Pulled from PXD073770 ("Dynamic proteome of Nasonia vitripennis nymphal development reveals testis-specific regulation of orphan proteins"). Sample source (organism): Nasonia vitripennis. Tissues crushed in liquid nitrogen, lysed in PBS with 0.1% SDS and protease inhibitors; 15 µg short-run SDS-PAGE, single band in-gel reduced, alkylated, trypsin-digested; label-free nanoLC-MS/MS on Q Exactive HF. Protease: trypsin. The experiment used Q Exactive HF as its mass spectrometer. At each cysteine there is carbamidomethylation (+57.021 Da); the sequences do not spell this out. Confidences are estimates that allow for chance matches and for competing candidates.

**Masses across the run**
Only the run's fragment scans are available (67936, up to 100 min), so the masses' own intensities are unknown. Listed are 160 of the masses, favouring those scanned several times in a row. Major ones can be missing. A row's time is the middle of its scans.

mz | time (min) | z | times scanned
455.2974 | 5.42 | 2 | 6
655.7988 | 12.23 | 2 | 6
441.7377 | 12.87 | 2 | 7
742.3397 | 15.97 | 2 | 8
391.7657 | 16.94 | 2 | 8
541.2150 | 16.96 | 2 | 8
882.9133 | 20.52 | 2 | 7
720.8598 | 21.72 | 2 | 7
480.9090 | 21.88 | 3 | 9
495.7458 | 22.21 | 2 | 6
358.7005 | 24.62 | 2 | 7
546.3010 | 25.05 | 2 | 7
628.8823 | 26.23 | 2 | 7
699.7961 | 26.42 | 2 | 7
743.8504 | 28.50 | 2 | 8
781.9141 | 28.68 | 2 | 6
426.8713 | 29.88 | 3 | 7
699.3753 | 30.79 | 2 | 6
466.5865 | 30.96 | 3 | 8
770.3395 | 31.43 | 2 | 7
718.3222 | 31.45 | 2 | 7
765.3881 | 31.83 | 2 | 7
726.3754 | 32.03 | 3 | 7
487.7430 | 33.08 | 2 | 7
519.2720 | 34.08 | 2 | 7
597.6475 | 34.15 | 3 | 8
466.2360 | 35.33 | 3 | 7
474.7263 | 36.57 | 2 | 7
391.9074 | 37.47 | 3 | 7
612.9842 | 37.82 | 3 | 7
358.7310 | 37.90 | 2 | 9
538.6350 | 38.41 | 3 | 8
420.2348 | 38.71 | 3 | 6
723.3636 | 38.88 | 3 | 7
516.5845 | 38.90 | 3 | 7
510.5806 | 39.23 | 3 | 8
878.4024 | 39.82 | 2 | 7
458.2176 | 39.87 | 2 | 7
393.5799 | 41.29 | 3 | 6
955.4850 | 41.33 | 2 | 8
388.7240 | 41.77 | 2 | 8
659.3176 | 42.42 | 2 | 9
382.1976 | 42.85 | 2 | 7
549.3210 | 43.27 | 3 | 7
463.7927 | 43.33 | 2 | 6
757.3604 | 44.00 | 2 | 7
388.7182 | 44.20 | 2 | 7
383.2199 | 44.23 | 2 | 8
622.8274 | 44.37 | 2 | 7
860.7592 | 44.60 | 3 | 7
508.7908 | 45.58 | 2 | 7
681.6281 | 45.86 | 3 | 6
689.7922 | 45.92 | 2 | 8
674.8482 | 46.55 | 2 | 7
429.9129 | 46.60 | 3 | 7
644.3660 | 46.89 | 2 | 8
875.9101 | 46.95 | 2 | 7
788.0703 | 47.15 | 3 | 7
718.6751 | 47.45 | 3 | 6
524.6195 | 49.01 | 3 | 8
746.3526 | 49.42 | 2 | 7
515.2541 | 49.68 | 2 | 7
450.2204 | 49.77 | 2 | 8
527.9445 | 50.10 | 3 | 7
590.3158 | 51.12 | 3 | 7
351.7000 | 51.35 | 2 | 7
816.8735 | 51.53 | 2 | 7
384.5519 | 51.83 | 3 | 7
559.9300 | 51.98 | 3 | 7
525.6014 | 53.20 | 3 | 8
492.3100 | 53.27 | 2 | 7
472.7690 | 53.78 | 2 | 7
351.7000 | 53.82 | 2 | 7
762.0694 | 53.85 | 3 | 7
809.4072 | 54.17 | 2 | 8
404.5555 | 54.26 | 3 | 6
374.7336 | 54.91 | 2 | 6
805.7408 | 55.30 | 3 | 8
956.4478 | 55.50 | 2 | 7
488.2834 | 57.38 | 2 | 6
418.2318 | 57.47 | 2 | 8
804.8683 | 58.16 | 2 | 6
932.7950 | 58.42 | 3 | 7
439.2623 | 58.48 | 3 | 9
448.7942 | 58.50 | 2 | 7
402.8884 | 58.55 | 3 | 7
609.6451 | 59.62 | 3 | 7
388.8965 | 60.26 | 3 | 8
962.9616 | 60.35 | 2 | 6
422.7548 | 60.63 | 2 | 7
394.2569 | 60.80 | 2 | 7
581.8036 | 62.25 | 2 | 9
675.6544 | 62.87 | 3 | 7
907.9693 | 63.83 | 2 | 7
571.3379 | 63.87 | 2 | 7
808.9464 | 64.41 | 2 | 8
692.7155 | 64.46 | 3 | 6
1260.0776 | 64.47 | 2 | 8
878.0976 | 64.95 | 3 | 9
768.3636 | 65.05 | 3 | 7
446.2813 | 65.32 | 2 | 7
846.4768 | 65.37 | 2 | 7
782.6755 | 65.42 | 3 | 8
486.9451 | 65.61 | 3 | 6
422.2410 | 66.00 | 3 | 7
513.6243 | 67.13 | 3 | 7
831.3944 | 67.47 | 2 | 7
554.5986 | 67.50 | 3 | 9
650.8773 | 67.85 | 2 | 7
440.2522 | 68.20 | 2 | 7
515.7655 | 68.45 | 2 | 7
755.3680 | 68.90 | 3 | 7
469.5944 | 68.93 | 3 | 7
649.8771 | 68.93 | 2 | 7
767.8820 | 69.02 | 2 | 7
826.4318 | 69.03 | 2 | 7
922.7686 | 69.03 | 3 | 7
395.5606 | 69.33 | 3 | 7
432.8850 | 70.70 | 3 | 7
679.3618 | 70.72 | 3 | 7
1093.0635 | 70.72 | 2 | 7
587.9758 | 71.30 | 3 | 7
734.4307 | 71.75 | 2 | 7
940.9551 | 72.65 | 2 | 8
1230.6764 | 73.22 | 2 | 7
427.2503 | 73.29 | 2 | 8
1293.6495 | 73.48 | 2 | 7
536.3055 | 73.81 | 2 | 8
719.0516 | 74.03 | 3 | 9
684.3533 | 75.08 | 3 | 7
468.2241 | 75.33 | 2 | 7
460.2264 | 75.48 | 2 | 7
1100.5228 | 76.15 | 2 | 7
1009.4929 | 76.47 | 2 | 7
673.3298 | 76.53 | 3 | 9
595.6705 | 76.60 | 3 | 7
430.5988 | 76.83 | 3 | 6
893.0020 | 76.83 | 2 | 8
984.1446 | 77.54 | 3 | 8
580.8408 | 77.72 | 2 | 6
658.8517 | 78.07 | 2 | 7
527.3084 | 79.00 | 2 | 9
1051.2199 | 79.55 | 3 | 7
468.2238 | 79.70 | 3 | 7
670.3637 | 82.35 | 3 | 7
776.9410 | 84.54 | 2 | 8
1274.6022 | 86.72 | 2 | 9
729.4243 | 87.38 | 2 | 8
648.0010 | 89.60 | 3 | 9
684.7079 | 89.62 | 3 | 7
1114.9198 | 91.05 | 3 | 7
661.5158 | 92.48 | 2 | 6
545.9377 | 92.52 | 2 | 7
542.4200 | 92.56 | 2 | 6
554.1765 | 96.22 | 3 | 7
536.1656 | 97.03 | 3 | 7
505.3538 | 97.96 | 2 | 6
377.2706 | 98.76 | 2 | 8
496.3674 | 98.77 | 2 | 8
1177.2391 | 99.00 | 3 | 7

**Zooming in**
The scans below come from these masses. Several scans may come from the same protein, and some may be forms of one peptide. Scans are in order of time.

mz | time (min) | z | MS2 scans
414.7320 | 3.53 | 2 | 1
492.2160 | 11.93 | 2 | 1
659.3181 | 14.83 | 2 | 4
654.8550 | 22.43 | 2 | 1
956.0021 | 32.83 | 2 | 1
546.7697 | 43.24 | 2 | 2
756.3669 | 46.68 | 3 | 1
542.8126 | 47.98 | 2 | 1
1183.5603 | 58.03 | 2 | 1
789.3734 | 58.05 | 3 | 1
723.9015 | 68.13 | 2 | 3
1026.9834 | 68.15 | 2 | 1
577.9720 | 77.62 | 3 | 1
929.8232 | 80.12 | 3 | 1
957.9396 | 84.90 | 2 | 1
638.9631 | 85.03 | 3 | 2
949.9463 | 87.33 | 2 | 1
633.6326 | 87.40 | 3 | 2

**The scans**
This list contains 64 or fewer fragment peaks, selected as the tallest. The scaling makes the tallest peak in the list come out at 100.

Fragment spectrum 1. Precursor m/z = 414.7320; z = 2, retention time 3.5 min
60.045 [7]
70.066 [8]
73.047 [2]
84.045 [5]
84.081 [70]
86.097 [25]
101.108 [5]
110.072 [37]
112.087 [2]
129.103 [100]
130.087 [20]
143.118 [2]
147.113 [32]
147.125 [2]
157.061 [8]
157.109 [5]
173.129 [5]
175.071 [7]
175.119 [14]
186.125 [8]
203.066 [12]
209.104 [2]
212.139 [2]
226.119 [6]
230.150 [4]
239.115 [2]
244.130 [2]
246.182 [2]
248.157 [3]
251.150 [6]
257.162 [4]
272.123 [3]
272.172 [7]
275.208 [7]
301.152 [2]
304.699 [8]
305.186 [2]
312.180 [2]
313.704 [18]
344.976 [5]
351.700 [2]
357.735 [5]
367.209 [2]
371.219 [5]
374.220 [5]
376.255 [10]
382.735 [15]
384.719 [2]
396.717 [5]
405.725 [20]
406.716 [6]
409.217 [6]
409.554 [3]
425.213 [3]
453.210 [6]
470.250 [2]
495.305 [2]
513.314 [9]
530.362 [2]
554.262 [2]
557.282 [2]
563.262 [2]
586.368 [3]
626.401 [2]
Best match: SDLHTKK
Conf.: 99%
Peak annotations:
60.045 [7] a1
70.066 [8] ?
73.047 [2] ?
84.045 [5] ?
84.081 [70] immonium K-NH3
86.097 [25] immonium L/I
101.108 [5] immonium K
110.072 [37] immonium H
112.087 [2] ?
129.103 [100] y1-H2O
130.087 [20] y1-NH3
143.118 [2] ?
147.113 [32] y1
147.125 [2] ?
157.061 [8] ?
157.109 [5] ?
173.129 [5] ?
175.071 [7] a2
175.119 [14] ?
186.125 [8] ?
203.066 [12] b2
209.104 [2] ?
212.139 [2] int TK-H2O
226.119 [6] ?
230.150 [4] int TK
239.115 [2] int HT
244.130 [2] ?
246.182 [2] ?
248.157 [3] y4-H2O^2+
251.150 [6] int LH
257.162 [4] y4^2+
272.123 [3] ?
272.172 [7] ?
275.208 [7] y2
301.152 [2] ?
304.699 [8] y5-H2O^2+
305.186 [2] y5-NH3^2+
312.180 [2] ?
313.704 [18] y5^2+
344.976 [5] ?
351.700 [2] ?
357.735 [5] ?
367.209 [2] int HTK
371.219 [5] y6^2+
374.220 [5] ?
376.255 [10] y3
382.735 [15] ?
384.719 [2] ?
396.717 [5] ?
405.725 [20] parent-H2O^2+
406.716 [6] ?
409.217 [6] ?
409.554 [3] ?
425.213 [3] a4
453.210 [6] b4
470.250 [2] ?
495.305 [2] y4-H2O
513.314 [9] y4
530.362 [2] ?
554.262 [2] b5
557.282 [2] ?
563.262 [2] ?
586.368 [3] ?
626.401 [2] y5

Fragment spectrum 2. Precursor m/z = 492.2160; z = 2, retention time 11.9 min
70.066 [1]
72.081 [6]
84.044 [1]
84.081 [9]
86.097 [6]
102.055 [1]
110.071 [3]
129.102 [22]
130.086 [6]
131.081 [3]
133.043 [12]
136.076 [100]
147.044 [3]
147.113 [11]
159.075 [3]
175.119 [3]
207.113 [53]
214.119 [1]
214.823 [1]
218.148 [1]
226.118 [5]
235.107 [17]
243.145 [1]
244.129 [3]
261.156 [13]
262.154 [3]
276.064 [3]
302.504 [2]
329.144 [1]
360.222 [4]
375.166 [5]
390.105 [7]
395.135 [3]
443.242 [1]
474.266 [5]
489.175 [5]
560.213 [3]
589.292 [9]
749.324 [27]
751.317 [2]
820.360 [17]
Best match: YACDNVNK
Conf.: 99%
Peak annotations:
70.066 [1] ?
72.081 [6] immonium V
84.044 [1] ?
84.081 [9] immonium K-NH3
86.097 [6] ?
102.055 [1] ?
110.071 [3] ?
129.102 [22] y1-H2O
130.086 [6] y1-NH3
131.081 [3] ?
133.043 [12] immonium C(cam)
136.076 [100] immonium Y
147.044 [3] ?
147.113 [11] y1
159.075 [3] ?
175.119 [3] ?
207.113 [53] a2
214.119 [1] int NV
214.823 [1] ?
218.148 [1] ?
226.118 [5] ?
235.107 [17] b2
243.145 [1] y2-H2O
244.129 [3] y2-NH3
261.156 [13] y2
262.154 [3] ?
276.064 [3] int CD
302.504 [2] ?
329.144 [1] int DNV
360.222 [4] y3
375.166 [5] y6^2+
390.105 [7] int CDN
395.135 [3] b3
443.242 [1] ?
474.266 [5] y4
489.175 [5] int CDNV
560.213 [3] ?
589.292 [9] y5
749.324 [27] y6
751.317 [2] ?
820.360 [17] y7

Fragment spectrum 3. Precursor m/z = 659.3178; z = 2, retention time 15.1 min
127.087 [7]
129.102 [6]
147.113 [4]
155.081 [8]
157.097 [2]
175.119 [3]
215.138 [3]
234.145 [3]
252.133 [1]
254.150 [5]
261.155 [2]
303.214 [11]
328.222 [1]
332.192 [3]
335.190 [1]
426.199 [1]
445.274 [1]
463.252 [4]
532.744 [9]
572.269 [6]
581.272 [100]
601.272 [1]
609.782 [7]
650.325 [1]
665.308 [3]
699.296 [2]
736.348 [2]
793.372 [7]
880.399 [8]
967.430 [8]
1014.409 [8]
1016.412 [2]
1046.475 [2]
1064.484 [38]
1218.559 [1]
Best match: VGPPSSGASDQTSK
Conf.: 99%
Peak annotations:
127.087 [7] int GP-CO
129.102 [6] a2
147.113 [4] y1
155.081 [8] int GP
157.097 [2] b2
175.119 [3] ?
215.138 [3] ?
234.145 [3] y2
252.133 [1] int GPP
254.150 [5] b3
261.155 [2] ?
303.214 [11] ?
328.222 [1] ?
332.192 [3] ?
335.190 [1] y3
426.199 [1] int PPSSG
445.274 [1] ?
463.252 [4] y4
532.744 [9] y11^2+
572.269 [6] y12-H2O^2+
581.272 [100] y12^2+
601.272 [1] y13-NH3^2+
609.782 [7] y13^2+
650.325 [1] ?
665.308 [3] y6
699.296 [2] ?
736.348 [2] y7
793.372 [7] y8
880.399 [8] y9
967.430 [8] y10
1014.409 [8] ?
1016.412 [2] ?
1046.475 [2] y11-H2O
1064.484 [38] y11
1218.559 [1] y13

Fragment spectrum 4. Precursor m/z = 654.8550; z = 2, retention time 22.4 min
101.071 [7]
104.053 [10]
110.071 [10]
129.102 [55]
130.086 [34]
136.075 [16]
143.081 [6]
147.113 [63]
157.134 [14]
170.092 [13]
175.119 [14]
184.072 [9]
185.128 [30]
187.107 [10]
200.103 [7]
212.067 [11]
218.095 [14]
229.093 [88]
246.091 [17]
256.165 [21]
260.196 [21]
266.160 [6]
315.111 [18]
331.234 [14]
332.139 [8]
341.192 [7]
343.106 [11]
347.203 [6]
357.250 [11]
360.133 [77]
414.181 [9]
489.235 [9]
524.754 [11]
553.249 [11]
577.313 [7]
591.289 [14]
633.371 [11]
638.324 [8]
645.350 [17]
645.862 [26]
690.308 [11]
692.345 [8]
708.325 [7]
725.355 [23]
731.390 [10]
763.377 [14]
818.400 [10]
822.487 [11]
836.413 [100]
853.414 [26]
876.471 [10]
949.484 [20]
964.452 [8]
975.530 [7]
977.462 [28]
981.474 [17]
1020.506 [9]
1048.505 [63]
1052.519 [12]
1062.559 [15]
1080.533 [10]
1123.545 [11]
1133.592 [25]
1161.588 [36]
Best match: unknown
Seems to contain ions of: VSYARPSSEAIK, 2+, precursor 654.35. Ions: 147.113: y1 | 187.107: b2 | 260.196: y2 | 331.234: y3 | 577.313: b5 | 731.390: y7 | 977.462: b9 | 1048.505: b10 | 1161.588: b11

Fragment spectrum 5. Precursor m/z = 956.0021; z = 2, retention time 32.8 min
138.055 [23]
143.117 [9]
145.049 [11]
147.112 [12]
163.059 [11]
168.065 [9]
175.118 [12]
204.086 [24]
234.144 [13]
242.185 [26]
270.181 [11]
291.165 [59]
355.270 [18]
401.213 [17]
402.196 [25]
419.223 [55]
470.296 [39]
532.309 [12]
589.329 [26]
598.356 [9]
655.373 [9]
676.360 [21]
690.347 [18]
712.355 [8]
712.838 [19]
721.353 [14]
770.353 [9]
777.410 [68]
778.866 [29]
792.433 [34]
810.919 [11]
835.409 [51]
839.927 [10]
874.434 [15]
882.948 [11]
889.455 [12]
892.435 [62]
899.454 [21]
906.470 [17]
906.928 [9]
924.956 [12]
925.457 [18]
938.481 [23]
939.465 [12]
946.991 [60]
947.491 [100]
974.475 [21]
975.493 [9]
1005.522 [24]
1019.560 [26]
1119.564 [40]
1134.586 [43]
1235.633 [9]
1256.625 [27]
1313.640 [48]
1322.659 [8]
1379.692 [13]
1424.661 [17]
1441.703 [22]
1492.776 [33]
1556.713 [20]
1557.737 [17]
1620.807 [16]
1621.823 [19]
Best match: LKIDQGHNIDTSGIQGSK
Conf.: 99%
Peak annotations:
138.055 [23] ?
143.117 [9] ?
145.049 [11] ?
147.112 [12] y1
163.059 [11] ?
168.065 [9] ?
175.118 [12] ?
204.086 [24] ?
234.144 [13] y2
242.185 [26] b2
270.181 [11] ?
291.165 [59] y3
355.270 [18] b3
401.213 [17] y4-H2O
402.196 [25] y4-NH3
419.223 [55] y4
470.296 [39] b4
532.309 [12] y5
589.329 [26] y6
598.356 [9] b5
655.373 [9] b6
676.360 [21] y7
690.347 [18] b13^2+
712.355 [8] y14-H2O^2+
712.838 [19] y14-NH3^2+
721.353 [14] y14^2+
770.353 [9] y15-NH3^2+
777.410 [68] y8
778.866 [29] y15^2+
792.433 [34] b7
810.919 [11] b15^2+
835.409 [51] y16^2+
839.927 [10] ?
874.434 [15] ?
882.948 [11] b17^2+
889.455 [12] b8-NH3
892.435 [62] y9
899.454 [21] y17^2+
906.470 [17] b8
906.928 [9] ?
924.956 [12] ?
925.457 [18] ?
938.481 [23] ?
939.465 [12] ?
946.991 [60] parent-H2O^2+
947.491 [100] parent-NH3^2+
974.475 [21] ?
975.493 [9] ?
1005.522 [24] y10
1019.560 [26] b9
1119.564 [40] y11
1134.586 [43] b10
1235.633 [9] b11
1256.625 [27] y12
1313.640 [48] y13
1322.659 [8] b12
1379.692 [13] b13
1424.661 [17] y14-NH3
1441.703 [22] y14
1492.776 [33] b14
1556.713 [20] y15
1557.737 [17] ?
1620.807 [16] ?
1621.823 [19] ?

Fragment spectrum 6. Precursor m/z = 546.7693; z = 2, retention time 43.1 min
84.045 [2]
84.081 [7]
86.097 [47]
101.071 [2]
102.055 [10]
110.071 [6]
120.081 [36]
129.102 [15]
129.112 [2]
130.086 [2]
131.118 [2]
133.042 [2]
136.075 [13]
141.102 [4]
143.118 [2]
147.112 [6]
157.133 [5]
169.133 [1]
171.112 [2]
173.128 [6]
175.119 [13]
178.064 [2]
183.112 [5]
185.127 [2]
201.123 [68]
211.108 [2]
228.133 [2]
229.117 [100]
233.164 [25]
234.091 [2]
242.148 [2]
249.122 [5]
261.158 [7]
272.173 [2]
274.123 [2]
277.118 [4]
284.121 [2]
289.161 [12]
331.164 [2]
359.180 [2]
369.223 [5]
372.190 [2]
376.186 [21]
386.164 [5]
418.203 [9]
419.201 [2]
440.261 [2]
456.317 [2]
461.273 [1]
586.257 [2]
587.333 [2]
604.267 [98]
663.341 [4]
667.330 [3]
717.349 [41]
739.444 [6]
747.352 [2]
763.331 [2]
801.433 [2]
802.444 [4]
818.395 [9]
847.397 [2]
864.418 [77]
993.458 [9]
Best match: VEFLGEENR
Conf.: 99%
Peak annotations:
84.045 [2] immonium E-H2O
84.081 [7] ?
86.097 [47] immonium L/I
101.071 [2] ?
102.055 [10] immonium E
110.071 [6] ?
120.081 [36] immonium F
129.102 [15] ?
129.112 [2] immonium R
130.086 [2] ?
131.118 [2] ?
133.042 [2] ?
136.075 [13] ?
141.102 [4] ?
143.118 [2] int LG-CO
147.112 [6] ?
157.133 [5] ?
169.133 [1] ?
171.112 [2] int LG
173.128 [6] ?
175.119 [13] y1
178.064 [2] ?
183.112 [5] ?
185.127 [2] ?
201.123 [68] a2
211.108 [2] b2-H2O
228.133 [2] ?
229.117 [100] b2
233.164 [25] int FL-CO
234.091 [2] ?
242.148 [2] ?
249.122 [5] int EF-CO
261.158 [7] int FL
272.173 [2] ?
274.123 [2] y4^2+
277.118 [4] int EF
284.121 [2] ?
289.161 [12] y2
331.164 [2] ?
359.180 [2] y6^2+
369.223 [5] ?
372.190 [2] ?
376.186 [21] b3
386.164 [5] ?
418.203 [9] y3
419.201 [2] ?
440.261 [2] ?
456.317 [2] ?
461.273 [1] ?
586.257 [2] y5-H2O
587.333 [2] ?
604.267 [98] y5
663.341 [4] ?
667.330 [3] ?
717.349 [41] y6
739.444 [6] ?
747.352 [2] ?
763.331 [2] ?
801.433 [2] ?
802.444 [4] ?
818.395 [9] ?
847.397 [2] y7-NH3
864.418 [77] y7
993.458 [9] y8

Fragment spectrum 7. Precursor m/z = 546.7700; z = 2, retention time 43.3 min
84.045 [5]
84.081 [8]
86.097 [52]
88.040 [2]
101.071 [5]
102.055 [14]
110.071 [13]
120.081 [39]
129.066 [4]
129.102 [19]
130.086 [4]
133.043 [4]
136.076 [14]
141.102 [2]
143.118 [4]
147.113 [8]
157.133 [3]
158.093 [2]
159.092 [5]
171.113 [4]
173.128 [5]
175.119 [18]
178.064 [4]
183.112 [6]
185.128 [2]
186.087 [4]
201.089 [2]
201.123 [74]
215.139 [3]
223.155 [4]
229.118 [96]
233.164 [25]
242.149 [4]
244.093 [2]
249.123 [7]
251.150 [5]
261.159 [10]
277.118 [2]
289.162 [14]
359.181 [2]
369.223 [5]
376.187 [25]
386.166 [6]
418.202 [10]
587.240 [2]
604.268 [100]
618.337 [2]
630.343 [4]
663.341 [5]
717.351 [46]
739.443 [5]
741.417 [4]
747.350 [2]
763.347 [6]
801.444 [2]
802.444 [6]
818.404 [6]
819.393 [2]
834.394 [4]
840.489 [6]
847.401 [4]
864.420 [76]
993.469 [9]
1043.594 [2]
The same precursor as scan 6 and at about the same time. Shared peaks include that scan's y1, y2, y3, y5, y6, y6^2+, y7 and y8.
Best match: VEFLGEENR
Conf.: 99%
Peak annotations:
84.045 [5] immonium E-H2O
84.081 [8] ?
86.097 [52] immonium L/I
88.040 [2] ?
101.071 [5] ?
102.055 [14] immonium E
110.071 [13] ?
120.081 [39] immonium F
129.066 [4] ?
129.102 [19] ?
130.086 [4] ?
133.043 [4] ?
136.076 [14] ?
141.102 [2] ?
143.118 [4] int LG-CO
147.113 [8] ?
157.133 [3] ?
158.093 [2] y1-NH3
159.092 [5] ?
171.113 [4] int LG
173.128 [5] ?
175.119 [18] y1
178.064 [4] ?
183.112 [6] ?
185.128 [2] ?
186.087 [4] ?
201.089 [2] ?
201.123 [74] a2
215.139 [3] ?
223.155 [4] ?
229.118 [96] b2
233.164 [25] int FL-CO
242.149 [4] ?
244.093 [2] int EN
249.123 [7] int EF-CO
251.150 [5] ?
261.159 [10] int FL
277.118 [2] int EF
289.162 [14] y2
359.181 [2] y6^2+
369.223 [5] ?
376.187 [25] b3
386.166 [6] ?
418.202 [10] y3
587.240 [2] y5-NH3
604.268 [100] y5
618.337 [2] ?
630.343 [4] ?
663.341 [5] ?
717.351 [46] y6
739.443 [5] ?
741.417 [4] ?
747.350 [2] ?
763.347 [6] ?
801.444 [2] ?
802.444 [6] ?
818.404 [6] ?
819.393 [2] ?
834.394 [4] ?
840.489 [6] ?
847.401 [4] y7-NH3
864.420 [76] y7
993.469 [9] y8
1043.594 [2] ?

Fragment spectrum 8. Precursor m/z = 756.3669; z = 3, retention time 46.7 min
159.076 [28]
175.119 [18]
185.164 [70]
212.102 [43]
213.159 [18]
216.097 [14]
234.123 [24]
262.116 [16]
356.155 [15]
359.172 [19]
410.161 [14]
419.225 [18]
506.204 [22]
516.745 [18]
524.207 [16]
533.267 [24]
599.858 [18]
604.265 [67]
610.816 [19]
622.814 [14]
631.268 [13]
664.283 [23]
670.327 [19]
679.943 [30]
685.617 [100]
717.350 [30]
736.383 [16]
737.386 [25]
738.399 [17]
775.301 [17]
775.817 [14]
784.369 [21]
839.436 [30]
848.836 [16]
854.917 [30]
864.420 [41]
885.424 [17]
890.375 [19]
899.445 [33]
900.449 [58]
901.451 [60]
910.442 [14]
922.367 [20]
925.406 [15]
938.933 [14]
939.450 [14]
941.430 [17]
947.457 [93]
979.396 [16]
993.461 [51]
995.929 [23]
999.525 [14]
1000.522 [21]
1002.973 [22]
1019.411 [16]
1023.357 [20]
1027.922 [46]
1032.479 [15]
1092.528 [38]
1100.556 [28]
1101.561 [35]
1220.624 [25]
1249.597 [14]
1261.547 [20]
Relative to scan 7, the neutral mass is about 1174.55 Da heavier. Shared peaks include that scan's y1, y5, y6, y7 and y8.
Best match: TGSQGQCTQVKVEFLGEENR
Conf.: 90%
Peak annotations:
159.076 [28] b2
175.119 [18] y1
185.164 [70] ?
212.102 [43] ?
213.159 [18] ?
216.097 [14] ?
234.123 [24] ?
262.116 [16] ?
356.155 [15] b4-H2O
359.172 [19] ?
410.161 [14] ?
419.225 [18] ?
506.204 [22] ?
516.745 [18] ?
524.207 [16] ?
533.267 [24] ?
599.858 [18] ?
604.265 [67] y5
610.816 [19] y10^2+
622.814 [14] ?
631.268 [13] ?
664.283 [23] ?
670.327 [19] ?
679.943 [30] ?
685.617 [100] ?
717.350 [30] y6
736.383 [16] ?
737.386 [25] ?
738.399 [17] ?
775.301 [17] ?
775.817 [14] ?
784.369 [21] ?
839.436 [30] ?
848.836 [16] ?
854.917 [30] y14^2+
864.420 [41] y7
885.424 [17] ?
890.375 [19] ?
899.445 [33] ?
900.449 [58] ?
901.451 [60] ?
910.442 [14] y15-NH3^2+
922.367 [20] ?
925.406 [15] ?
938.933 [14] ?
939.450 [14] ?
941.430 [17] ?
947.457 [93] y16^2+
979.396 [16] ?
993.461 [51] y8
995.929 [23] ?
999.525 [14] ?
1000.522 [21] ?
1002.973 [22] y17-NH3^2+
1019.411 [16] ?
1023.357 [20] ?
1027.922 [46] ?
1032.479 [15] ?
1092.528 [38] y9
1100.556 [28] ?
1101.561 [35] ?
1220.624 [25] y10
1249.597 [14] ?
1261.547 [20] ?

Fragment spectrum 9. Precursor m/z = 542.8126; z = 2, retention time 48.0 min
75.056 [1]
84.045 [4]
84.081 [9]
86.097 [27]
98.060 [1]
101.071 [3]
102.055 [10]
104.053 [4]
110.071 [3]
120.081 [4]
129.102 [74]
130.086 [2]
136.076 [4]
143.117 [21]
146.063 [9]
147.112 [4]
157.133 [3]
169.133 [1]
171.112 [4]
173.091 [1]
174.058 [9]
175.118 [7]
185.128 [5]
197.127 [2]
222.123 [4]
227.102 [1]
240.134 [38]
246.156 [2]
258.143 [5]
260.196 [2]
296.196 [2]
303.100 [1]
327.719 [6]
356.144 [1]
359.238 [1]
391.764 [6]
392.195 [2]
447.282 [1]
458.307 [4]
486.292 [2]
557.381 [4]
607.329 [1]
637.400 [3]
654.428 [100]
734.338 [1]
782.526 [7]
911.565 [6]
Best match: [Acetyl]-MEKPVVLAR
Conf.: 99%
Peak annotations:
75.056 [1] ?
84.045 [4] immonium E-H2O
84.081 [9] immonium K-NH3
86.097 [27] immonium L/I
98.060 [1] ?
101.071 [3] ?
102.055 [10] immonium E
104.053 [4] immonium M
110.071 [3] ?
120.081 [4] ?
129.102 [74] ?
130.086 [2] ?
136.076 [4] ?
143.117 [21] ?
146.063 [9] a1
147.112 [4] ?
157.133 [3] int LA-CO
169.133 [1] int PV-CO
171.112 [4] ?
173.091 [1] ?
174.058 [9] b1
175.118 [7] y1
185.128 [5] int LA
197.127 [2] int PV
222.123 [4] ?
227.102 [1] ?
240.134 [38] int EK-H2O
246.156 [2] y2
258.143 [5] int EK
260.196 [2] ?
296.196 [2] int PVV
303.100 [1] b2
327.719 [6] y6^2+
356.144 [1] ?
359.238 [1] y3
391.764 [6] y7^2+
392.195 [2] ?
447.282 [1] y8-H2O^2+
458.307 [4] y4
486.292 [2] ?
557.381 [4] y5
607.329 [1] ?
637.400 [3] y6-NH3
654.428 [100] y6
734.338 [1] ?
782.526 [7] y7
911.565 [6] y8

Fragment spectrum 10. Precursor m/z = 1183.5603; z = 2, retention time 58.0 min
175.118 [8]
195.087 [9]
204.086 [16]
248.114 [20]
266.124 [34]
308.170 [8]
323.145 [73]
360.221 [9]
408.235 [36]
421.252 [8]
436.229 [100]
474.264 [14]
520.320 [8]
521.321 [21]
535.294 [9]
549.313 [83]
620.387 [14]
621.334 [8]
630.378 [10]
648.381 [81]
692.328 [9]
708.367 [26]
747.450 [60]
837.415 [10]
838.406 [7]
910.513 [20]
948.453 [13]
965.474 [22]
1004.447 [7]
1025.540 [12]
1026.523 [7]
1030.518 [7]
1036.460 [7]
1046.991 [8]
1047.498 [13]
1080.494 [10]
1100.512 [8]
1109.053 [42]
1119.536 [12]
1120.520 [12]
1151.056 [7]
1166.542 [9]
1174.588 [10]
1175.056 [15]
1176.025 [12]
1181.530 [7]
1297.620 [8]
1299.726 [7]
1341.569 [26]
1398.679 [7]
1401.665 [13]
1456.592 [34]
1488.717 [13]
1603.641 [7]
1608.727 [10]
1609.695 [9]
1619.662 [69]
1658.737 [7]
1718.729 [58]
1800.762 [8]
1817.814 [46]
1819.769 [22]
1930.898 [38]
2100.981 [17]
Best match: GAHGIIVVYDCTDQESFNNVK
Conf.: 99%
Peak annotations:
175.118 [8] ?
195.087 [9] int HG
204.086 [16] ?
248.114 [20] b3-H2O
266.124 [34] b3
308.170 [8] int HGI
323.145 [73] b4
360.221 [9] y3
408.235 [36] a5
421.252 [8] int HGII
436.229 [100] b5
474.264 [14] y4
520.320 [8] ?
521.321 [21] a6
535.294 [9] ?
549.313 [83] b6
620.387 [14] a7
621.334 [8] y5
630.378 [10] b7-H2O
648.381 [81] b7
692.328 [9] b13-H2O^2+
708.367 [26] y6
747.450 [60] b8
837.415 [10] y7
838.406 [7] ?
910.513 [20] b9
948.453 [13] ?
965.474 [22] y8
1004.447 [7] ?
1025.540 [12] b10
1026.523 [7] ?
1030.518 [7] ?
1036.460 [7] ?
1046.991 [8] ?
1047.498 [13] ?
1080.494 [10] y9
1100.512 [8] ?
1109.053 [42] ?
1119.536 [12] y19^2+
1120.520 [12] ?
1151.056 [7] ?
1166.542 [9] ?
1174.588 [10] ?
1175.056 [15] ?
1176.025 [12] ?
1181.530 [7] y10
1297.620 [8] ?
1299.726 [7] ?
1341.569 [26] y11
1398.679 [7] ?
1401.665 [13] ?
1456.592 [34] y12
1488.717 [13] ?
1603.641 [7] ?
1608.727 [10] ?
1609.695 [9] ?
1619.662 [69] y13
1658.737 [7] b15
1718.729 [58] y14
1800.762 [8] y15-NH3
1817.814 [46] y15
1819.769 [22] ?
1930.898 [38] y16
2100.981 [17] y18

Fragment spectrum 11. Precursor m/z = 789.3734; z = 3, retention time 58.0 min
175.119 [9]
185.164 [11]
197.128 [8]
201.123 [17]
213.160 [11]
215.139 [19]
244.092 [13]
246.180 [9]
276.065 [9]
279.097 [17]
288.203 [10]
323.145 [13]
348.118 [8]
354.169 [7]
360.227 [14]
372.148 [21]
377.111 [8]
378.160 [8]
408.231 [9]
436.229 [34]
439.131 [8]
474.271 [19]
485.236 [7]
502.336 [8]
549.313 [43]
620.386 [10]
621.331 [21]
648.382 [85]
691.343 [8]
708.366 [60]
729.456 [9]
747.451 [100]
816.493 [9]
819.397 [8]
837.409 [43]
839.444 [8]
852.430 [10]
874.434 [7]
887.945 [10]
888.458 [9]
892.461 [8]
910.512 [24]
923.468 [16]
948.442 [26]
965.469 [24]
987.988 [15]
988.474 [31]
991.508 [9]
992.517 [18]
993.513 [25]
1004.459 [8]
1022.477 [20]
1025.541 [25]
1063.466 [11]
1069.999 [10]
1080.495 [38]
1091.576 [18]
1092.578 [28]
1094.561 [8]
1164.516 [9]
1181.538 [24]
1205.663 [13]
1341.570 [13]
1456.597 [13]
Same neutral mass as scan 10, in a different charge state and at about the same time. The peaks in common include scan 10's y5, y6, y7, y8, y9, y10, y11 and y12.
Best match: GAHGIIVVYDCTDQESFNNVK
Conf.: 99%
Peak annotations:
175.119 [9] ?
185.164 [11] int IV-CO
197.128 [8] ?
201.123 [17] ?
213.160 [11] int IV
215.139 [19] ?
244.092 [13] int DQ
246.180 [9] y2
276.065 [9] int DC
279.097 [17] int YD
288.203 [10] ?
323.145 [13] b4
348.118 [8] ?
354.169 [7] ?
360.227 [14] y3
372.148 [21] ?
377.111 [8] int DCT
378.160 [8] ?
408.231 [9] a5
436.229 [34] b5
439.131 [8] ?
474.271 [19] y4
485.236 [7] ?
502.336 [8] ?
549.313 [43] b6
620.386 [10] a7
621.331 [21] y5
648.382 [85] b7
691.343 [8] y6-NH3
708.366 [60] y6
729.456 [9] ?
747.451 [100] b8
816.493 [9] ?
819.397 [8] y7-H2O
837.409 [43] y7
839.444 [8] ?
852.430 [10] ?
874.434 [7] ?
887.945 [10] ?
888.458 [9] ?
892.461 [8] ?
910.512 [24] b9
923.468 [16] ?
948.442 [26] y8-NH3
965.469 [24] y8
987.988 [15] ?
988.474 [31] ?
991.508 [9] ?
992.517 [18] ?
993.513 [25] ?
1004.459 [8] ?
1022.477 [20] y17^2+
1025.541 [25] b10
1063.466 [11] y9-NH3
1069.999 [10] ?
1080.495 [38] y9
1091.576 [18] ?
1092.578 [28] ?
1094.561 [8] ?
1164.516 [9] y10-NH3
1181.538 [24] y10
1205.663 [13] ?
1341.570 [13] y11
1456.597 [13] y12

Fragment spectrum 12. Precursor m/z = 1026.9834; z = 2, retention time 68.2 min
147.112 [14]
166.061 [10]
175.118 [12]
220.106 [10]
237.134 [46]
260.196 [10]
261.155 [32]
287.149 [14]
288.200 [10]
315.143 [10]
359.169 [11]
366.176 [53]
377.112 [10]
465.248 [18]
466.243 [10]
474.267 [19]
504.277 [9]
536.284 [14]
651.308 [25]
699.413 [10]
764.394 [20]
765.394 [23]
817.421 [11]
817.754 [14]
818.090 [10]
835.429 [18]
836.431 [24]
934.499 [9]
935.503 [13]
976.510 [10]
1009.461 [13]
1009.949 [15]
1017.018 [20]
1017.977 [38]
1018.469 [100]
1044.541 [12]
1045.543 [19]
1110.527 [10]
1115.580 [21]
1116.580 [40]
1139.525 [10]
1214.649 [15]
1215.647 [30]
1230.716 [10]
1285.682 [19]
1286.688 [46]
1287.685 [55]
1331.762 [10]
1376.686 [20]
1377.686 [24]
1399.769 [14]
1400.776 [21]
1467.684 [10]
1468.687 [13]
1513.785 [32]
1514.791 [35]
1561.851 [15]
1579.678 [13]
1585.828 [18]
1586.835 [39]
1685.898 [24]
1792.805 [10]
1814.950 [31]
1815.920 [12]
Relative to scan 2, the neutral mass is about 1069.53 Da heavier. The peaks in common include scan 2's y1, y2 and y4.
Best match: QWLEEIDRYACDNVNK
Conf.: 90%
Peak annotations:
147.112 [14] y1
166.061 [10] ?
175.118 [12] ?
220.106 [10] ?
237.134 [46] ?
260.196 [10] ?
261.155 [32] y2
287.149 [14] a2
288.200 [10] ?
315.143 [10] b2
359.169 [11] ?
366.176 [53] ?
377.112 [10] ?
465.248 [18] ?
466.243 [10] ?
474.267 [19] y4
504.277 [9] ?
536.284 [14] ?
651.308 [25] ?
699.413 [10] ?
764.394 [20] ?
765.394 [23] ?
817.421 [11] ?
817.754 [14] ?
818.090 [10] ?
835.429 [18] ?
836.431 [24] ?
934.499 [9] ?
935.503 [13] ?
976.510 [10] ?
1009.461 [13] ?
1009.949 [15] ?
1017.018 [20] ?
1017.977 [38] parent-H2O^2+
1018.469 [100] parent-NH3^2+
1044.541 [12] ?
1045.543 [19] ?
1110.527 [10] ?
1115.580 [21] ?
1116.580 [40] ?
1139.525 [10] y9
1214.649 [15] ?
1215.647 [30] ?
1230.716 [10] ?
1285.682 [19] ?
1286.688 [46] ?
1287.685 [55] ?
1331.762 [10] ?
1376.686 [20] ?
1377.686 [24] ?
1399.769 [14] ?
1400.776 [21] ?
1467.684 [10] ?
1468.687 [13] ?
1513.785 [32] ?
1514.791 [35] ?
1561.851 [15] ?
1579.678 [13] b12
1585.828 [18] ?
1586.835 [39] ?
1685.898 [24] ?
1792.805 [10] b14
1814.950 [31] ?
1815.920 [12] ?

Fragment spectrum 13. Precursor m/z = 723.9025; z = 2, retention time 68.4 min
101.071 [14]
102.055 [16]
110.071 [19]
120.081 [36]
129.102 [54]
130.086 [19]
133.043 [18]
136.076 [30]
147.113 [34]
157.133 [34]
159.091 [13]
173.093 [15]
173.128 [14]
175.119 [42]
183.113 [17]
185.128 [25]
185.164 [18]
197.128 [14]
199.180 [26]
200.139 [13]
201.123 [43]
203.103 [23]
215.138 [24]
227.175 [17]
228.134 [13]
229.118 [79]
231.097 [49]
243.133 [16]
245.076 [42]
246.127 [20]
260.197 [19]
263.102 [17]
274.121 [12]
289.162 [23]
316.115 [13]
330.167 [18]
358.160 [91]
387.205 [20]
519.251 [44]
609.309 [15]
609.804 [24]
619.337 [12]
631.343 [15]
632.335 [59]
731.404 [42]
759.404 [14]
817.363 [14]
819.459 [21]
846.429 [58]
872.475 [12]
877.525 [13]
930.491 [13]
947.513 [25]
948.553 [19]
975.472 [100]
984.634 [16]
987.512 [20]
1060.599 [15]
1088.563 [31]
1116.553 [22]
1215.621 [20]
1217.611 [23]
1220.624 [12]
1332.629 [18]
Best match: LLCIQSITNSGLK
Conf.: 90%
Peak annotations:
101.071 [14] immonium Q
102.055 [16] ?
110.071 [19] ?
120.081 [36] ?
129.102 [54] y1-H2O
130.086 [19] y1-NH3
133.043 [18] immonium C(cam)
136.076 [30] ?
147.113 [34] y1
157.133 [34] ?
159.091 [13] ?
173.093 [15] ?
173.128 [14] ?
175.119 [42] ?
183.113 [17] ?
185.128 [25] ?
185.164 [18] ?
197.128 [14] ?
199.180 [26] a2
200.139 [13] ?
201.123 [43] ?
203.103 [23] ?
215.138 [24] ?
227.175 [17] b2
228.134 [13] ?
229.118 [79] ?
231.097 [49] ?
243.133 [16] ?
245.076 [42] ?
246.127 [20] ?
260.197 [19] y2
263.102 [17] ?
274.121 [12] ?
289.162 [23] ?
316.115 [13] ?
330.167 [18] ?
358.160 [91] ?
387.205 [20] b3
519.251 [44] ?
609.309 [15] ?
609.804 [24] ?
619.337 [12] y6
631.343 [15] ?
632.335 [59] ?
731.404 [42] ?
759.404 [14] ?
817.363 [14] ?
819.459 [21] y8
846.429 [58] ?
872.475 [12] ?
877.525 [13] ?
930.491 [13] y9-NH3
947.513 [25] y9
948.553 [19] ?
975.472 [100] ?
984.634 [16] ?
987.512 [20] ?
1060.599 [15] y10
1088.563 [31] ?
1116.553 [22] ?
1215.621 [20] ?
1217.611 [23] ?
1220.624 [12] y11
1332.629 [18] ?
Another precursor seems to contribute: IDEIEDVLTENR, 2+, precursor 723.36. Ions: 175.119: y1 | 229.118: b2 | 289.162: y2 | 358.160: b3 | 519.251: y4 | 632.335: y5 | 731.404: y6 | 846.429: y7 | 975.472: y8 | 1332.629: y11

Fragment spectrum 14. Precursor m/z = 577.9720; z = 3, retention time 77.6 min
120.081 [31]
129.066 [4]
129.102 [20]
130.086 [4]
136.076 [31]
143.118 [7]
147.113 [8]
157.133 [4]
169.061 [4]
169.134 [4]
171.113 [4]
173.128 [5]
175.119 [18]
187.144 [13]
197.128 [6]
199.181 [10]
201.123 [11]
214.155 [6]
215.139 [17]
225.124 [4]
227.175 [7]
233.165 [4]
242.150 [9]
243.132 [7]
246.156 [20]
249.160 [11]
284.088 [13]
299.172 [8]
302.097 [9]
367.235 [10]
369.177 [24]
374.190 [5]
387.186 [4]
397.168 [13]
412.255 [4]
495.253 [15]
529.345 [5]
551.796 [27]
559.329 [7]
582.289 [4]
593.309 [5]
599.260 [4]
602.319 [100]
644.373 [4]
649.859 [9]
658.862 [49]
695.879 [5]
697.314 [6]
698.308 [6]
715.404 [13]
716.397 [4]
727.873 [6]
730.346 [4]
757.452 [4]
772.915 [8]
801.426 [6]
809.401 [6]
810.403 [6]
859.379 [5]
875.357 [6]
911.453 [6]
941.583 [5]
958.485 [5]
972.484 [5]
Best match: EGDLLTLLESEREAR selected as M+1
Conf.: 99%
Peak annotations:
120.081 [31] ?
129.066 [4] ?
129.102 [20] ?
130.086 [4] ?
136.076 [31] ?
143.118 [7] ?
147.113 [8] ?
157.133 [4] ?
169.061 [4] b2-H2O
169.134 [4] ?
171.113 [4] ?
173.128 [5] ?
175.119 [18] y1
187.144 [13] int LT-CO
197.128 [6] int LT-H2O
199.181 [10] int LL-CO
201.123 [11] ?
214.155 [6] ?
215.139 [17] int LT
225.124 [4] int LE-H2O
227.175 [7] int LL
233.165 [4] ?
242.150 [9] ?
243.132 [7] int LE
246.156 [20] y2
249.160 [11] ?
284.088 [13] b3-H2O
299.172 [8] ?
302.097 [9] b3
367.235 [10] ?
369.177 [24] ?
374.190 [5] y6^2+
387.186 [4] ?
397.168 [13] b4-H2O
412.255 [4] ?
495.253 [15] y8^2+
529.345 [5] ?
551.796 [27] y9^2+
559.329 [7] ?
582.289 [4] ?
593.309 [5] y10-H2O^2+
599.260 [4] ?
602.319 [100] y10^2+
644.373 [4] ?
649.859 [9] y11-H2O^2+
658.862 [49] y11^2+
695.879 [5] ?
697.314 [6] ?
698.308 [6] ?
715.404 [13] y12^2+
716.397 [4] ?
727.873 [6] ?
730.346 [4] y6-NH3
757.452 [4] ?
772.915 [8] y13^2+
801.426 [6] y14^2+
809.401 [6] ?
810.403 [6] ?
859.379 [5] ?
875.357 [6] ?
911.453 [6] ?
941.583 [5] ?
958.485 [5] ?
972.484 [5] ?

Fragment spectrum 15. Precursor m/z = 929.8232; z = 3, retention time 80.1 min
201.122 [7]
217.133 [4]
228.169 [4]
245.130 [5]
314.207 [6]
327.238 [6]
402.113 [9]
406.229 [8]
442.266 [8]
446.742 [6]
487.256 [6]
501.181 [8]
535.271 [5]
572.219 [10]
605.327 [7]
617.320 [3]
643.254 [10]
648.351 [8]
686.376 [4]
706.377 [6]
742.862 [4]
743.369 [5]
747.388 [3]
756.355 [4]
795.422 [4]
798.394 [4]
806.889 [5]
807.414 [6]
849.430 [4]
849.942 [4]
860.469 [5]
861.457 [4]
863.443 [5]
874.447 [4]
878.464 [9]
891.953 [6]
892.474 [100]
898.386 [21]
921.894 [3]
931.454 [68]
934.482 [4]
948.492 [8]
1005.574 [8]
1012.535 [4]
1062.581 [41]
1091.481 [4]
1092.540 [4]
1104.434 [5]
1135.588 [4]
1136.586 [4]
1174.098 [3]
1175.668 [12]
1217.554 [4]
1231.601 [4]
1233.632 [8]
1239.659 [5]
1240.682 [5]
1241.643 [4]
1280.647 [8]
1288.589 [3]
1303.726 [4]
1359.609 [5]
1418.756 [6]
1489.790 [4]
Best match: KVVDYTTAKEYADQLGIPFLETSAK
Conf.: 99%
Peak annotations:
201.122 [7] y2-NH3
217.133 [4] int PF-CO
228.169 [4] b2
245.130 [5] int PF
314.207 [6] ?
327.238 [6] b3
402.113 [9] ?
406.229 [8] y4
442.266 [8] b4
446.742 [6] y8^2+
487.256 [6] int PFLE
501.181 [8] ?
535.271 [5] y5
572.219 [10] ?
605.327 [7] b5
617.320 [3] ?
643.254 [10] ?
648.351 [8] y6
686.376 [4] ?
706.377 [6] b6
742.862 [4] b13^2+
743.369 [5] b13^2+ M+1
747.388 [3] ?
756.355 [4] ?
795.422 [4] y7
798.394 [4] b14-NH3^2+
806.889 [5] b14^2+
807.414 [6] b7
849.430 [4] ?
849.942 [4] ?
860.469 [5] ?
861.457 [4] ?
863.443 [5] b15^2+
874.447 [4] ?
878.464 [9] b8
891.953 [6] b16^2+
892.474 [100] y8
898.386 [21] ?
921.894 [3] ?
931.454 [68] ?
934.482 [4] ?
948.492 [8] b17^2+
1005.574 [8] y9
1012.535 [4] ?
1062.581 [41] y10
1091.481 [4] ?
1092.540 [4] ?
1104.434 [5] ?
1135.588 [4] b10
1136.586 [4] b10 M+1
1174.098 [3] ?
1175.668 [12] y11
1217.554 [4] ?
1231.601 [4] ?
1233.632 [8] b22-NH3^2+
1239.659 [5] ?
1240.682 [5] ?
1241.643 [4] ?
1280.647 [8] y23^2+
1288.589 [3] ?
1303.726 [4] y12
1359.609 [5] ?
1418.756 [6] y13
1489.790 [4] y14

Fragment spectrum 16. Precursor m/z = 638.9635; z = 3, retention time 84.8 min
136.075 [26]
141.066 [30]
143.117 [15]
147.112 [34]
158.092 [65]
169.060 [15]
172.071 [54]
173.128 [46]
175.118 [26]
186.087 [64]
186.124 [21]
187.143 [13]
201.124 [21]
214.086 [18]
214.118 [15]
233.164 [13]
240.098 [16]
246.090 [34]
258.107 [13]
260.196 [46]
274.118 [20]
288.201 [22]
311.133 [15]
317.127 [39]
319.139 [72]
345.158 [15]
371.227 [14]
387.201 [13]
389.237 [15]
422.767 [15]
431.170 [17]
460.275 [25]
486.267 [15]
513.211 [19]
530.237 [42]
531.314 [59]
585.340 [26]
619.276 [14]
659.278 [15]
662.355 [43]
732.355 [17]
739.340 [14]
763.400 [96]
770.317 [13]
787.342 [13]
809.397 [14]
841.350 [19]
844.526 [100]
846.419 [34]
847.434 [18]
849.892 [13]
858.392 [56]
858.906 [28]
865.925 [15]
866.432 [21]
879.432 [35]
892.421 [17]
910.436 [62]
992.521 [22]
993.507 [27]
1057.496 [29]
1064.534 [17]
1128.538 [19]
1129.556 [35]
Best match: NAMNVEQAFM[Oxidation]TMAAEIK
Conf.: 99%
Peak annotations:
136.075 [26] ?
141.066 [30] ?
143.117 [15] ?
147.112 [34] y1
158.092 [65] a2
169.060 [15] b2-NH3
172.071 [54] ?
173.128 [46] ?
175.118 [26] ?
186.087 [64] b2
186.124 [21] int NV-CO
187.143 [13] ?
201.124 [21] ?
214.086 [18] ?
214.118 [15] int NV
233.164 [13] ?
240.098 [16] int EQ-H2O
246.090 [34] int MN
258.107 [13] int EQ
260.196 [46] y2
274.118 [20] ?
288.201 [22] ?
311.133 [15] ?
317.127 [39] b3
319.139 [72] ?
345.158 [15] int MNV
371.227 [14] y3-H2O
387.201 [13] ?
389.237 [15] y3
422.767 [15] ?
431.170 [17] b4
460.275 [25] y4
486.267 [15] ?
513.211 [19] b5-NH3
530.237 [42] b5
531.314 [59] y5
585.340 [26] ?
619.276 [14] ?
659.278 [15] b6
662.355 [43] y6
732.355 [17] ?
739.340 [14] ?
763.400 [96] y7
770.317 [13] b7-NH3
787.342 [13] b7
809.397 [14] ?
841.350 [19] b8-NH3
844.526 [100] ?
846.419 [34] ?
847.434 [18] ?
849.892 [13] ?
858.392 [56] ?
858.906 [28] ?
865.925 [15] ?
866.432 [21] ?
879.432 [35] ?
892.421 [17] y8-H2O
910.436 [62] y8
992.521 [22] ?
993.507 [27] y9-CH4SO
1057.496 [29] y9
1064.534 [17] ?
1128.538 [19] y10
1129.556 [35] ?

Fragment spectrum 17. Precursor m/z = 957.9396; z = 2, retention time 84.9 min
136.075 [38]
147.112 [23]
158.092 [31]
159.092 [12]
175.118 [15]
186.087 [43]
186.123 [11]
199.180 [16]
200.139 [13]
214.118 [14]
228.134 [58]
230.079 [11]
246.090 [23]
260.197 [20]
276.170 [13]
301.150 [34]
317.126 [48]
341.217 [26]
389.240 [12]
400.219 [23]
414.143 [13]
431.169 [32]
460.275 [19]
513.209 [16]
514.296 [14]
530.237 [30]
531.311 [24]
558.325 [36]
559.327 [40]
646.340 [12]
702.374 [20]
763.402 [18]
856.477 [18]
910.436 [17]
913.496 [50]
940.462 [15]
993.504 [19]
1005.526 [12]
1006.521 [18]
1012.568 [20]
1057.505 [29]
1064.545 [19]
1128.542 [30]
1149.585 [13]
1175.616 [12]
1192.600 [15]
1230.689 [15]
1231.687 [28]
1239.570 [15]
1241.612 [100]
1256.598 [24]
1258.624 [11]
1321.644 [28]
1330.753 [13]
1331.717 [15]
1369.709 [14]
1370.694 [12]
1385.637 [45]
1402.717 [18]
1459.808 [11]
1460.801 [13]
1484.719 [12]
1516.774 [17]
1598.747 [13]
Same neutral mass as scan 16, in a different charge state and at about the same time. The peaks in common include scan 16's y2, y3, y4, y5, y7, y8, y9 and y10.
Best match: NAMNVEQAFM[Oxidation]TMAAEIK
Conf.: 95%
Peak annotations:
136.075 [38] ?
147.112 [23] y1
158.092 [31] a2
159.092 [12] ?
175.118 [15] ?
186.087 [43] b2
186.123 [11] ?
199.180 [16] ?
200.139 [13] ?
214.118 [14] ?
228.134 [58] ?
230.079 [11] ?
246.090 [23] ?
260.197 [20] y2
276.170 [13] ?
301.150 [34] ?
317.126 [48] b3
341.217 [26] ?
389.240 [12] y3
400.219 [23] ?
414.143 [13] b4-NH3
431.169 [32] b4
460.275 [19] y4
513.209 [16] b5-NH3
514.296 [14] ?
530.237 [30] b5
531.311 [24] y5
558.325 [36] ?
559.327 [40] ?
646.340 [12] ?
702.374 [20] ?
763.402 [18] y7
856.477 [18] ?
910.436 [17] y8
913.496 [50] ?
940.462 [15] ?
993.504 [19] y9-CH4SO
1005.526 [12] ?
1006.521 [18] ?
1012.568 [20] ?
1057.505 [29] y9
1064.545 [19] y10-CH4SO
1128.542 [30] y10
1149.585 [13] ?
1175.616 [12] ?
1192.600 [15] y11-CH4SO
1230.689 [15] ?
1231.687 [28] ?
1239.570 [15] y11-NH3
1241.612 [100] ?
1256.598 [24] y11
1258.624 [11] ?
1321.644 [28] y12-CH4SO
1330.753 [13] ?
1331.717 [15] ?
1369.709 [14] ?
1370.694 [12] ?
1385.637 [45] y12
1402.717 [18] ?
1459.808 [11] ?
1460.801 [13] ?
1484.719 [12] y13
1516.774 [17] ?
1598.747 [13] y14

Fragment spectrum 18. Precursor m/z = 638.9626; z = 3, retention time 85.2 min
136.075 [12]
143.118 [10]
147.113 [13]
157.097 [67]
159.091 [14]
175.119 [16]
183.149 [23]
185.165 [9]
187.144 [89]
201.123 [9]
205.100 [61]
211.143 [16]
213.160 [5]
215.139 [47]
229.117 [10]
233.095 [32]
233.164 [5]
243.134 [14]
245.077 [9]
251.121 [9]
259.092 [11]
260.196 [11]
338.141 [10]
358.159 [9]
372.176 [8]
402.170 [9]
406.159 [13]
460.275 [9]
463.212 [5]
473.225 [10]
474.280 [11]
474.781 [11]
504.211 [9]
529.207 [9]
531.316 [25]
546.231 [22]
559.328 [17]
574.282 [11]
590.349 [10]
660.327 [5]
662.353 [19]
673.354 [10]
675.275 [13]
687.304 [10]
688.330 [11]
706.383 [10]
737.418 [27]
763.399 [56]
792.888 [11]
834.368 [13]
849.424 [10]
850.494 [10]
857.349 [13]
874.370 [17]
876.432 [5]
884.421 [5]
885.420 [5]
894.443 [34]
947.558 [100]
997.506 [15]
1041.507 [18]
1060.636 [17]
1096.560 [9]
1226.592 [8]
Same neutral mass as scan 17, in a different charge state and at about the same time. A modification may sit on another residue here, which would move the fragments between the two sites. Shared peaks include scan 17's y1, y2, y4, y5 and y7.
Best match: NAM[Oxidation]NVEQAFMTMAAEIK
Conf.: 99%
Peak annotations:
136.075 [12] ?
143.118 [10] ?
147.113 [13] y1
157.097 [67] ?
159.091 [14] ?
175.119 [16] ?
183.149 [23] ?
185.165 [9] ?
187.144 [89] ?
201.123 [9] ?
205.100 [61] ?
211.143 [16] ?
213.160 [5] ?
215.139 [47] ?
229.117 [10] ?
233.095 [32] ?
233.164 [5] ?
243.134 [14] ?
245.077 [9] ?
251.121 [9] ?
259.092 [11] ?
260.196 [11] y2
338.141 [10] ?
358.159 [9] ?
372.176 [8] ?
402.170 [9] ?
406.159 [13] ?
460.275 [9] y4
463.212 [5] ?
473.225 [10] ?
474.280 [11] ?
474.781 [11] ?
504.211 [9] ?
529.207 [9] b5-NH3
531.316 [25] y5
546.231 [22] b5
559.328 [17] ?
574.282 [11] ?
590.349 [10] ?
660.327 [5] ?
662.353 [19] y6
673.354 [10] ?
675.275 [13] b6
687.304 [10] ?
688.330 [11] ?
706.383 [10] ?
737.418 [27] ?
763.399 [56] y7
792.888 [11] ?
834.368 [13] ?
849.424 [10] ?
850.494 [10] ?
857.349 [13] b8-NH3
874.370 [17] b8
876.432 [5] y8-H2O
884.421 [5] ?
885.420 [5] ?
894.443 [34] y8
947.558 [100] ?
997.506 [15] ?
1041.507 [18] y9
1060.636 [17] ?
1096.560 [9] ?
1226.592 [8] ?
Another precursor seems to contribute: TMTLEEFLPIFSEVKK, 3+, precursor 638.01. Ions: 233.095: b2 | 590.349: y5 | 737.418: y6 | 947.558: y8 | 1060.636: y9

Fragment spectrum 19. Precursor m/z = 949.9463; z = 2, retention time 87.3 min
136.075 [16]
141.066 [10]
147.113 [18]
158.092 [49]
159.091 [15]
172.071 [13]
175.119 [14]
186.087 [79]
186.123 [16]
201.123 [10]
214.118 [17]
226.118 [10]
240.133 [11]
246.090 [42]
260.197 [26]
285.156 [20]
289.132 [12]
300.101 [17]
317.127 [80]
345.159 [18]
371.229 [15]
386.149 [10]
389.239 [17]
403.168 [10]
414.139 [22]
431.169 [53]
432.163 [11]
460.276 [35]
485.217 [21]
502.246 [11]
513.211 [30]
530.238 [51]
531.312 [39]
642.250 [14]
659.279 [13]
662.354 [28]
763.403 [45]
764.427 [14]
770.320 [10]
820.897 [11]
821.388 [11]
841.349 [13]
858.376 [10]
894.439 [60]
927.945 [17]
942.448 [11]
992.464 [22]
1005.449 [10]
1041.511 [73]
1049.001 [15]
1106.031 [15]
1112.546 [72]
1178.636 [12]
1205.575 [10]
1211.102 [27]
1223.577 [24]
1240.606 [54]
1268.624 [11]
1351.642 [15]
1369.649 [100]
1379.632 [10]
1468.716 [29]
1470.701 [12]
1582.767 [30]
Against scan 17, the neutral mass is about 15.99 Da lighter. The peaks in common include scan 17's b4, b5, y1, y2, y3, y4, y5 and y7. Moved by the same mass: scan 17's y8 to 894.439, y9 to 1041.511, y10 to 1112.546, y11 to 1240.606, y12 to 1369.649.
Best match: NAMNVEQAFMTMAAEIK
Conf.: 99%
Peak annotations:
136.075 [16] ?
141.066 [10] ?
147.113 [18] y1
158.092 [49] a2
159.091 [15] ?
172.071 [13] ?
175.119 [14] ?
186.087 [79] b2
186.123 [16] int NV-CO
201.123 [10] ?
214.118 [17] int NV
226.118 [10] ?
240.133 [11] ?
246.090 [42] int MN
260.197 [26] y2
285.156 [20] ?
289.132 [12] a3
300.101 [17] b3-NH3
317.127 [80] b3
345.159 [18] int MNV
371.229 [15] y3-H2O
386.149 [10] ?
389.239 [17] y3
403.168 [10] ?
414.139 [22] ?
431.169 [53] b4
432.163 [11] ?
460.276 [35] y4
485.217 [21] ?
502.246 [11] a5
513.211 [30] b5-NH3
530.238 [51] b5
531.312 [39] y5
642.250 [14] b6-NH3
659.279 [13] b6
662.354 [28] y6
763.403 [45] y7
764.427 [14] ?
770.320 [10] b7-NH3
820.897 [11] ?
821.388 [11] ?
841.349 [13] b8-NH3
858.376 [10] b8
894.439 [60] y8
927.945 [17] ?
942.448 [11] ?
992.464 [22] ?
1005.449 [10] b9
1041.511 [73] y9
1049.001 [15] ?
1106.031 [15] ?
1112.546 [72] y10
1178.636 [12] ?
1205.575 [10] ?
1211.102 [27] ?
1223.577 [24] y11-NH3
1240.606 [54] y11
1268.624 [11] ?
1351.642 [15] y12-H2O
1369.649 [100] y12
1379.632 [10] ?
1468.716 [29] y13
1470.701 [12] ?
1582.767 [30] y14

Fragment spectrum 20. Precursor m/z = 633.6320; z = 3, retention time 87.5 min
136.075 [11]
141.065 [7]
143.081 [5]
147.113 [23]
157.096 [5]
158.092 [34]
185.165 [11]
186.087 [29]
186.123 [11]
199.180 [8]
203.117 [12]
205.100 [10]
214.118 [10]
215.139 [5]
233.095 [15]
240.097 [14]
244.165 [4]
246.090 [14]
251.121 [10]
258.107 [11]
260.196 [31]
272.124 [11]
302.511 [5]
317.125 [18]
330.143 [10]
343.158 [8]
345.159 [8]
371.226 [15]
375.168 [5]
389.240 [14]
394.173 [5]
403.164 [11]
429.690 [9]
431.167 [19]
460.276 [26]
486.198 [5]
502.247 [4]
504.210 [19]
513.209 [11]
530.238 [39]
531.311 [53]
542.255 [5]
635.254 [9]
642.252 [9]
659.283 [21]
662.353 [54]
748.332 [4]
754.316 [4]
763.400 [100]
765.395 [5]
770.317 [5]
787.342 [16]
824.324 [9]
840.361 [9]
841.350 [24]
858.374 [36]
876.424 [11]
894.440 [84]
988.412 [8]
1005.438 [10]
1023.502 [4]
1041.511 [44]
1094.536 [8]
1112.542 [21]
The same neutral mass as scan 19, in a different charge state and at about the same time. The peaks in common include scan 19's y3, y4, y5, y6, y7, y8, y9 and y10.
Best match: NAMNVEQAFMTMAAEIK
Conf.: 99%
Peak annotations:
136.075 [11] ?
141.065 [7] ?
143.081 [5] int AA
147.113 [23] y1
157.096 [5] ?
158.092 [34] a2
185.165 [11] ?
186.087 [29] b2
186.123 [11] int NV-CO
199.180 [8] ?
203.117 [12] ?
205.100 [10] int MT-CO
214.118 [10] int NV
215.139 [5] ?
233.095 [15] int MT
240.097 [14] int EQ-H2O
244.165 [4] ?
246.090 [14] int MN
251.121 [10] ?
258.107 [11] int EQ
260.196 [31] y2
272.124 [11] int AAE
302.511 [5] ?
317.125 [18] b3
330.143 [10] ?
343.158 [8] int NVE
345.159 [8] int MNV
371.226 [15] y3-H2O
375.168 [5] int TMAA
389.240 [14] y3
394.173 [5] ?
403.164 [11] int MAAE
429.690 [9] ?
431.167 [19] b4
460.276 [26] y4
486.198 [5] ?
502.247 [4] a5
504.210 [19] ?
513.209 [11] b5-NH3
530.238 [39] b5
531.311 [53] y5
542.255 [5] ?
635.254 [9] ?
642.252 [9] b6-NH3
659.283 [21] b6
662.353 [54] y6
748.332 [4] ?
754.316 [4] ?
763.400 [100] y7
765.395 [5] ?
770.317 [5] b7-NH3
787.342 [16] b7
824.324 [9] ?
840.361 [9] b8-H2O
841.350 [24] b8-NH3
858.374 [36] b8
876.424 [11] y8-H2O
894.440 [84] y8
988.412 [8] b9-NH3
1005.438 [10] b9
1023.502 [4] y9-H2O
1041.511 [44] y9
1094.536 [8] y10-H2O
1112.542 [21] y10

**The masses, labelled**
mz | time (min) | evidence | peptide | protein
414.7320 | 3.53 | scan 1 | SDLHTKK | Ras-related protein Rab-1A (A0A7M7GC71)
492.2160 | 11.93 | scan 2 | YACDNVNK | Ras-related protein Rab-1A (A0A7M7GC71)
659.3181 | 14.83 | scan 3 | VGPPSSGASDQTSK | Ras-related protein Rab-1A (A0A7M7GC71)
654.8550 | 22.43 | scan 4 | unknown | -
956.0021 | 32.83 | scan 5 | LKIDQGHNIDTSGIQGSK | Ras-related protein Rab-1A (A0A7M7GC71)
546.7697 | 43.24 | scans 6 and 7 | VEFLGEENR | Small ribosomal subunit protein eS28 (A0A7M7LJU3)
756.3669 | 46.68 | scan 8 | TGSQGQCTQVKVEFLGEENR | Small ribosomal subunit protein eS28 (A0A7M7LJU3)
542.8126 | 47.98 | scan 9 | [Acetyl]-MEKPVVLAR | Small ribosomal subunit protein eS28 (A0A7M7LJU3)
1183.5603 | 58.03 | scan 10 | GAHGIIVVYDCTDQESFNNVK | Ras-related protein Rab-1A (A0A7M7GC71)
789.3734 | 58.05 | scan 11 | GAHGIIVVYDCTDQESFNNVK | Ras-related protein Rab-1A (A0A7M7GC71)
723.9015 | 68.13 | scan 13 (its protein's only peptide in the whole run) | LLCIQSITNSGLK | Vacuolar protein sorting-associated protein 33A (A0A7M7T851) (rests on one peptide)
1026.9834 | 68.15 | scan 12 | QWLEEIDRYACDNVNK | Ras-related protein Rab-1A (A0A7M7GC71)
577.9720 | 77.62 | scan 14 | EGDLLTLLESEREAR selected as M+1 | Small ribosomal subunit protein eS28 (A0A7M7LJU3)
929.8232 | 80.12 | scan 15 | KVVDYTTAKEYADQLGIPFLETSAK | Ras-related protein Rab-1A (A0A7M7GC71)
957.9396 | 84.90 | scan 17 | NAMNVEQAFM[Oxidation]TMAAEIK | Ras-related protein Rab-1A (A0A7M7GC71)
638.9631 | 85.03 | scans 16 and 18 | NAM[Oxidation]NVEQAFMTMAAEIK | Ras-related protein Rab-1A (A0A7M7GC71)
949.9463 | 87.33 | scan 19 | NAMNVEQAFMTMAAEIK | Ras-related protein Rab-1A (A0A7M7GC71)
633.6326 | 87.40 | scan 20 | NAMNVEQAFMTMAAEIK | Ras-related protein Rab-1A (A0A7M7GC71)

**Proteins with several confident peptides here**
- Scans 1, 2, 3, 5, 10, 11, 12, 15, 16, 17, 18, 19 and 20: 8 peptides of Ras-related protein Rab-1A (100114465, A0A7M7GC71). These scans cover residues 83-119, 126-173 and 176-207 of its 211 residues.
- Scans 6, 7, 8, 9 and 14: 4 peptides of Small ribosomal subunit protein eS28 (100114027, A0A7M7LJU3). These scans cover residues 1-9, 17-36 and 48-62 of its 65 residues.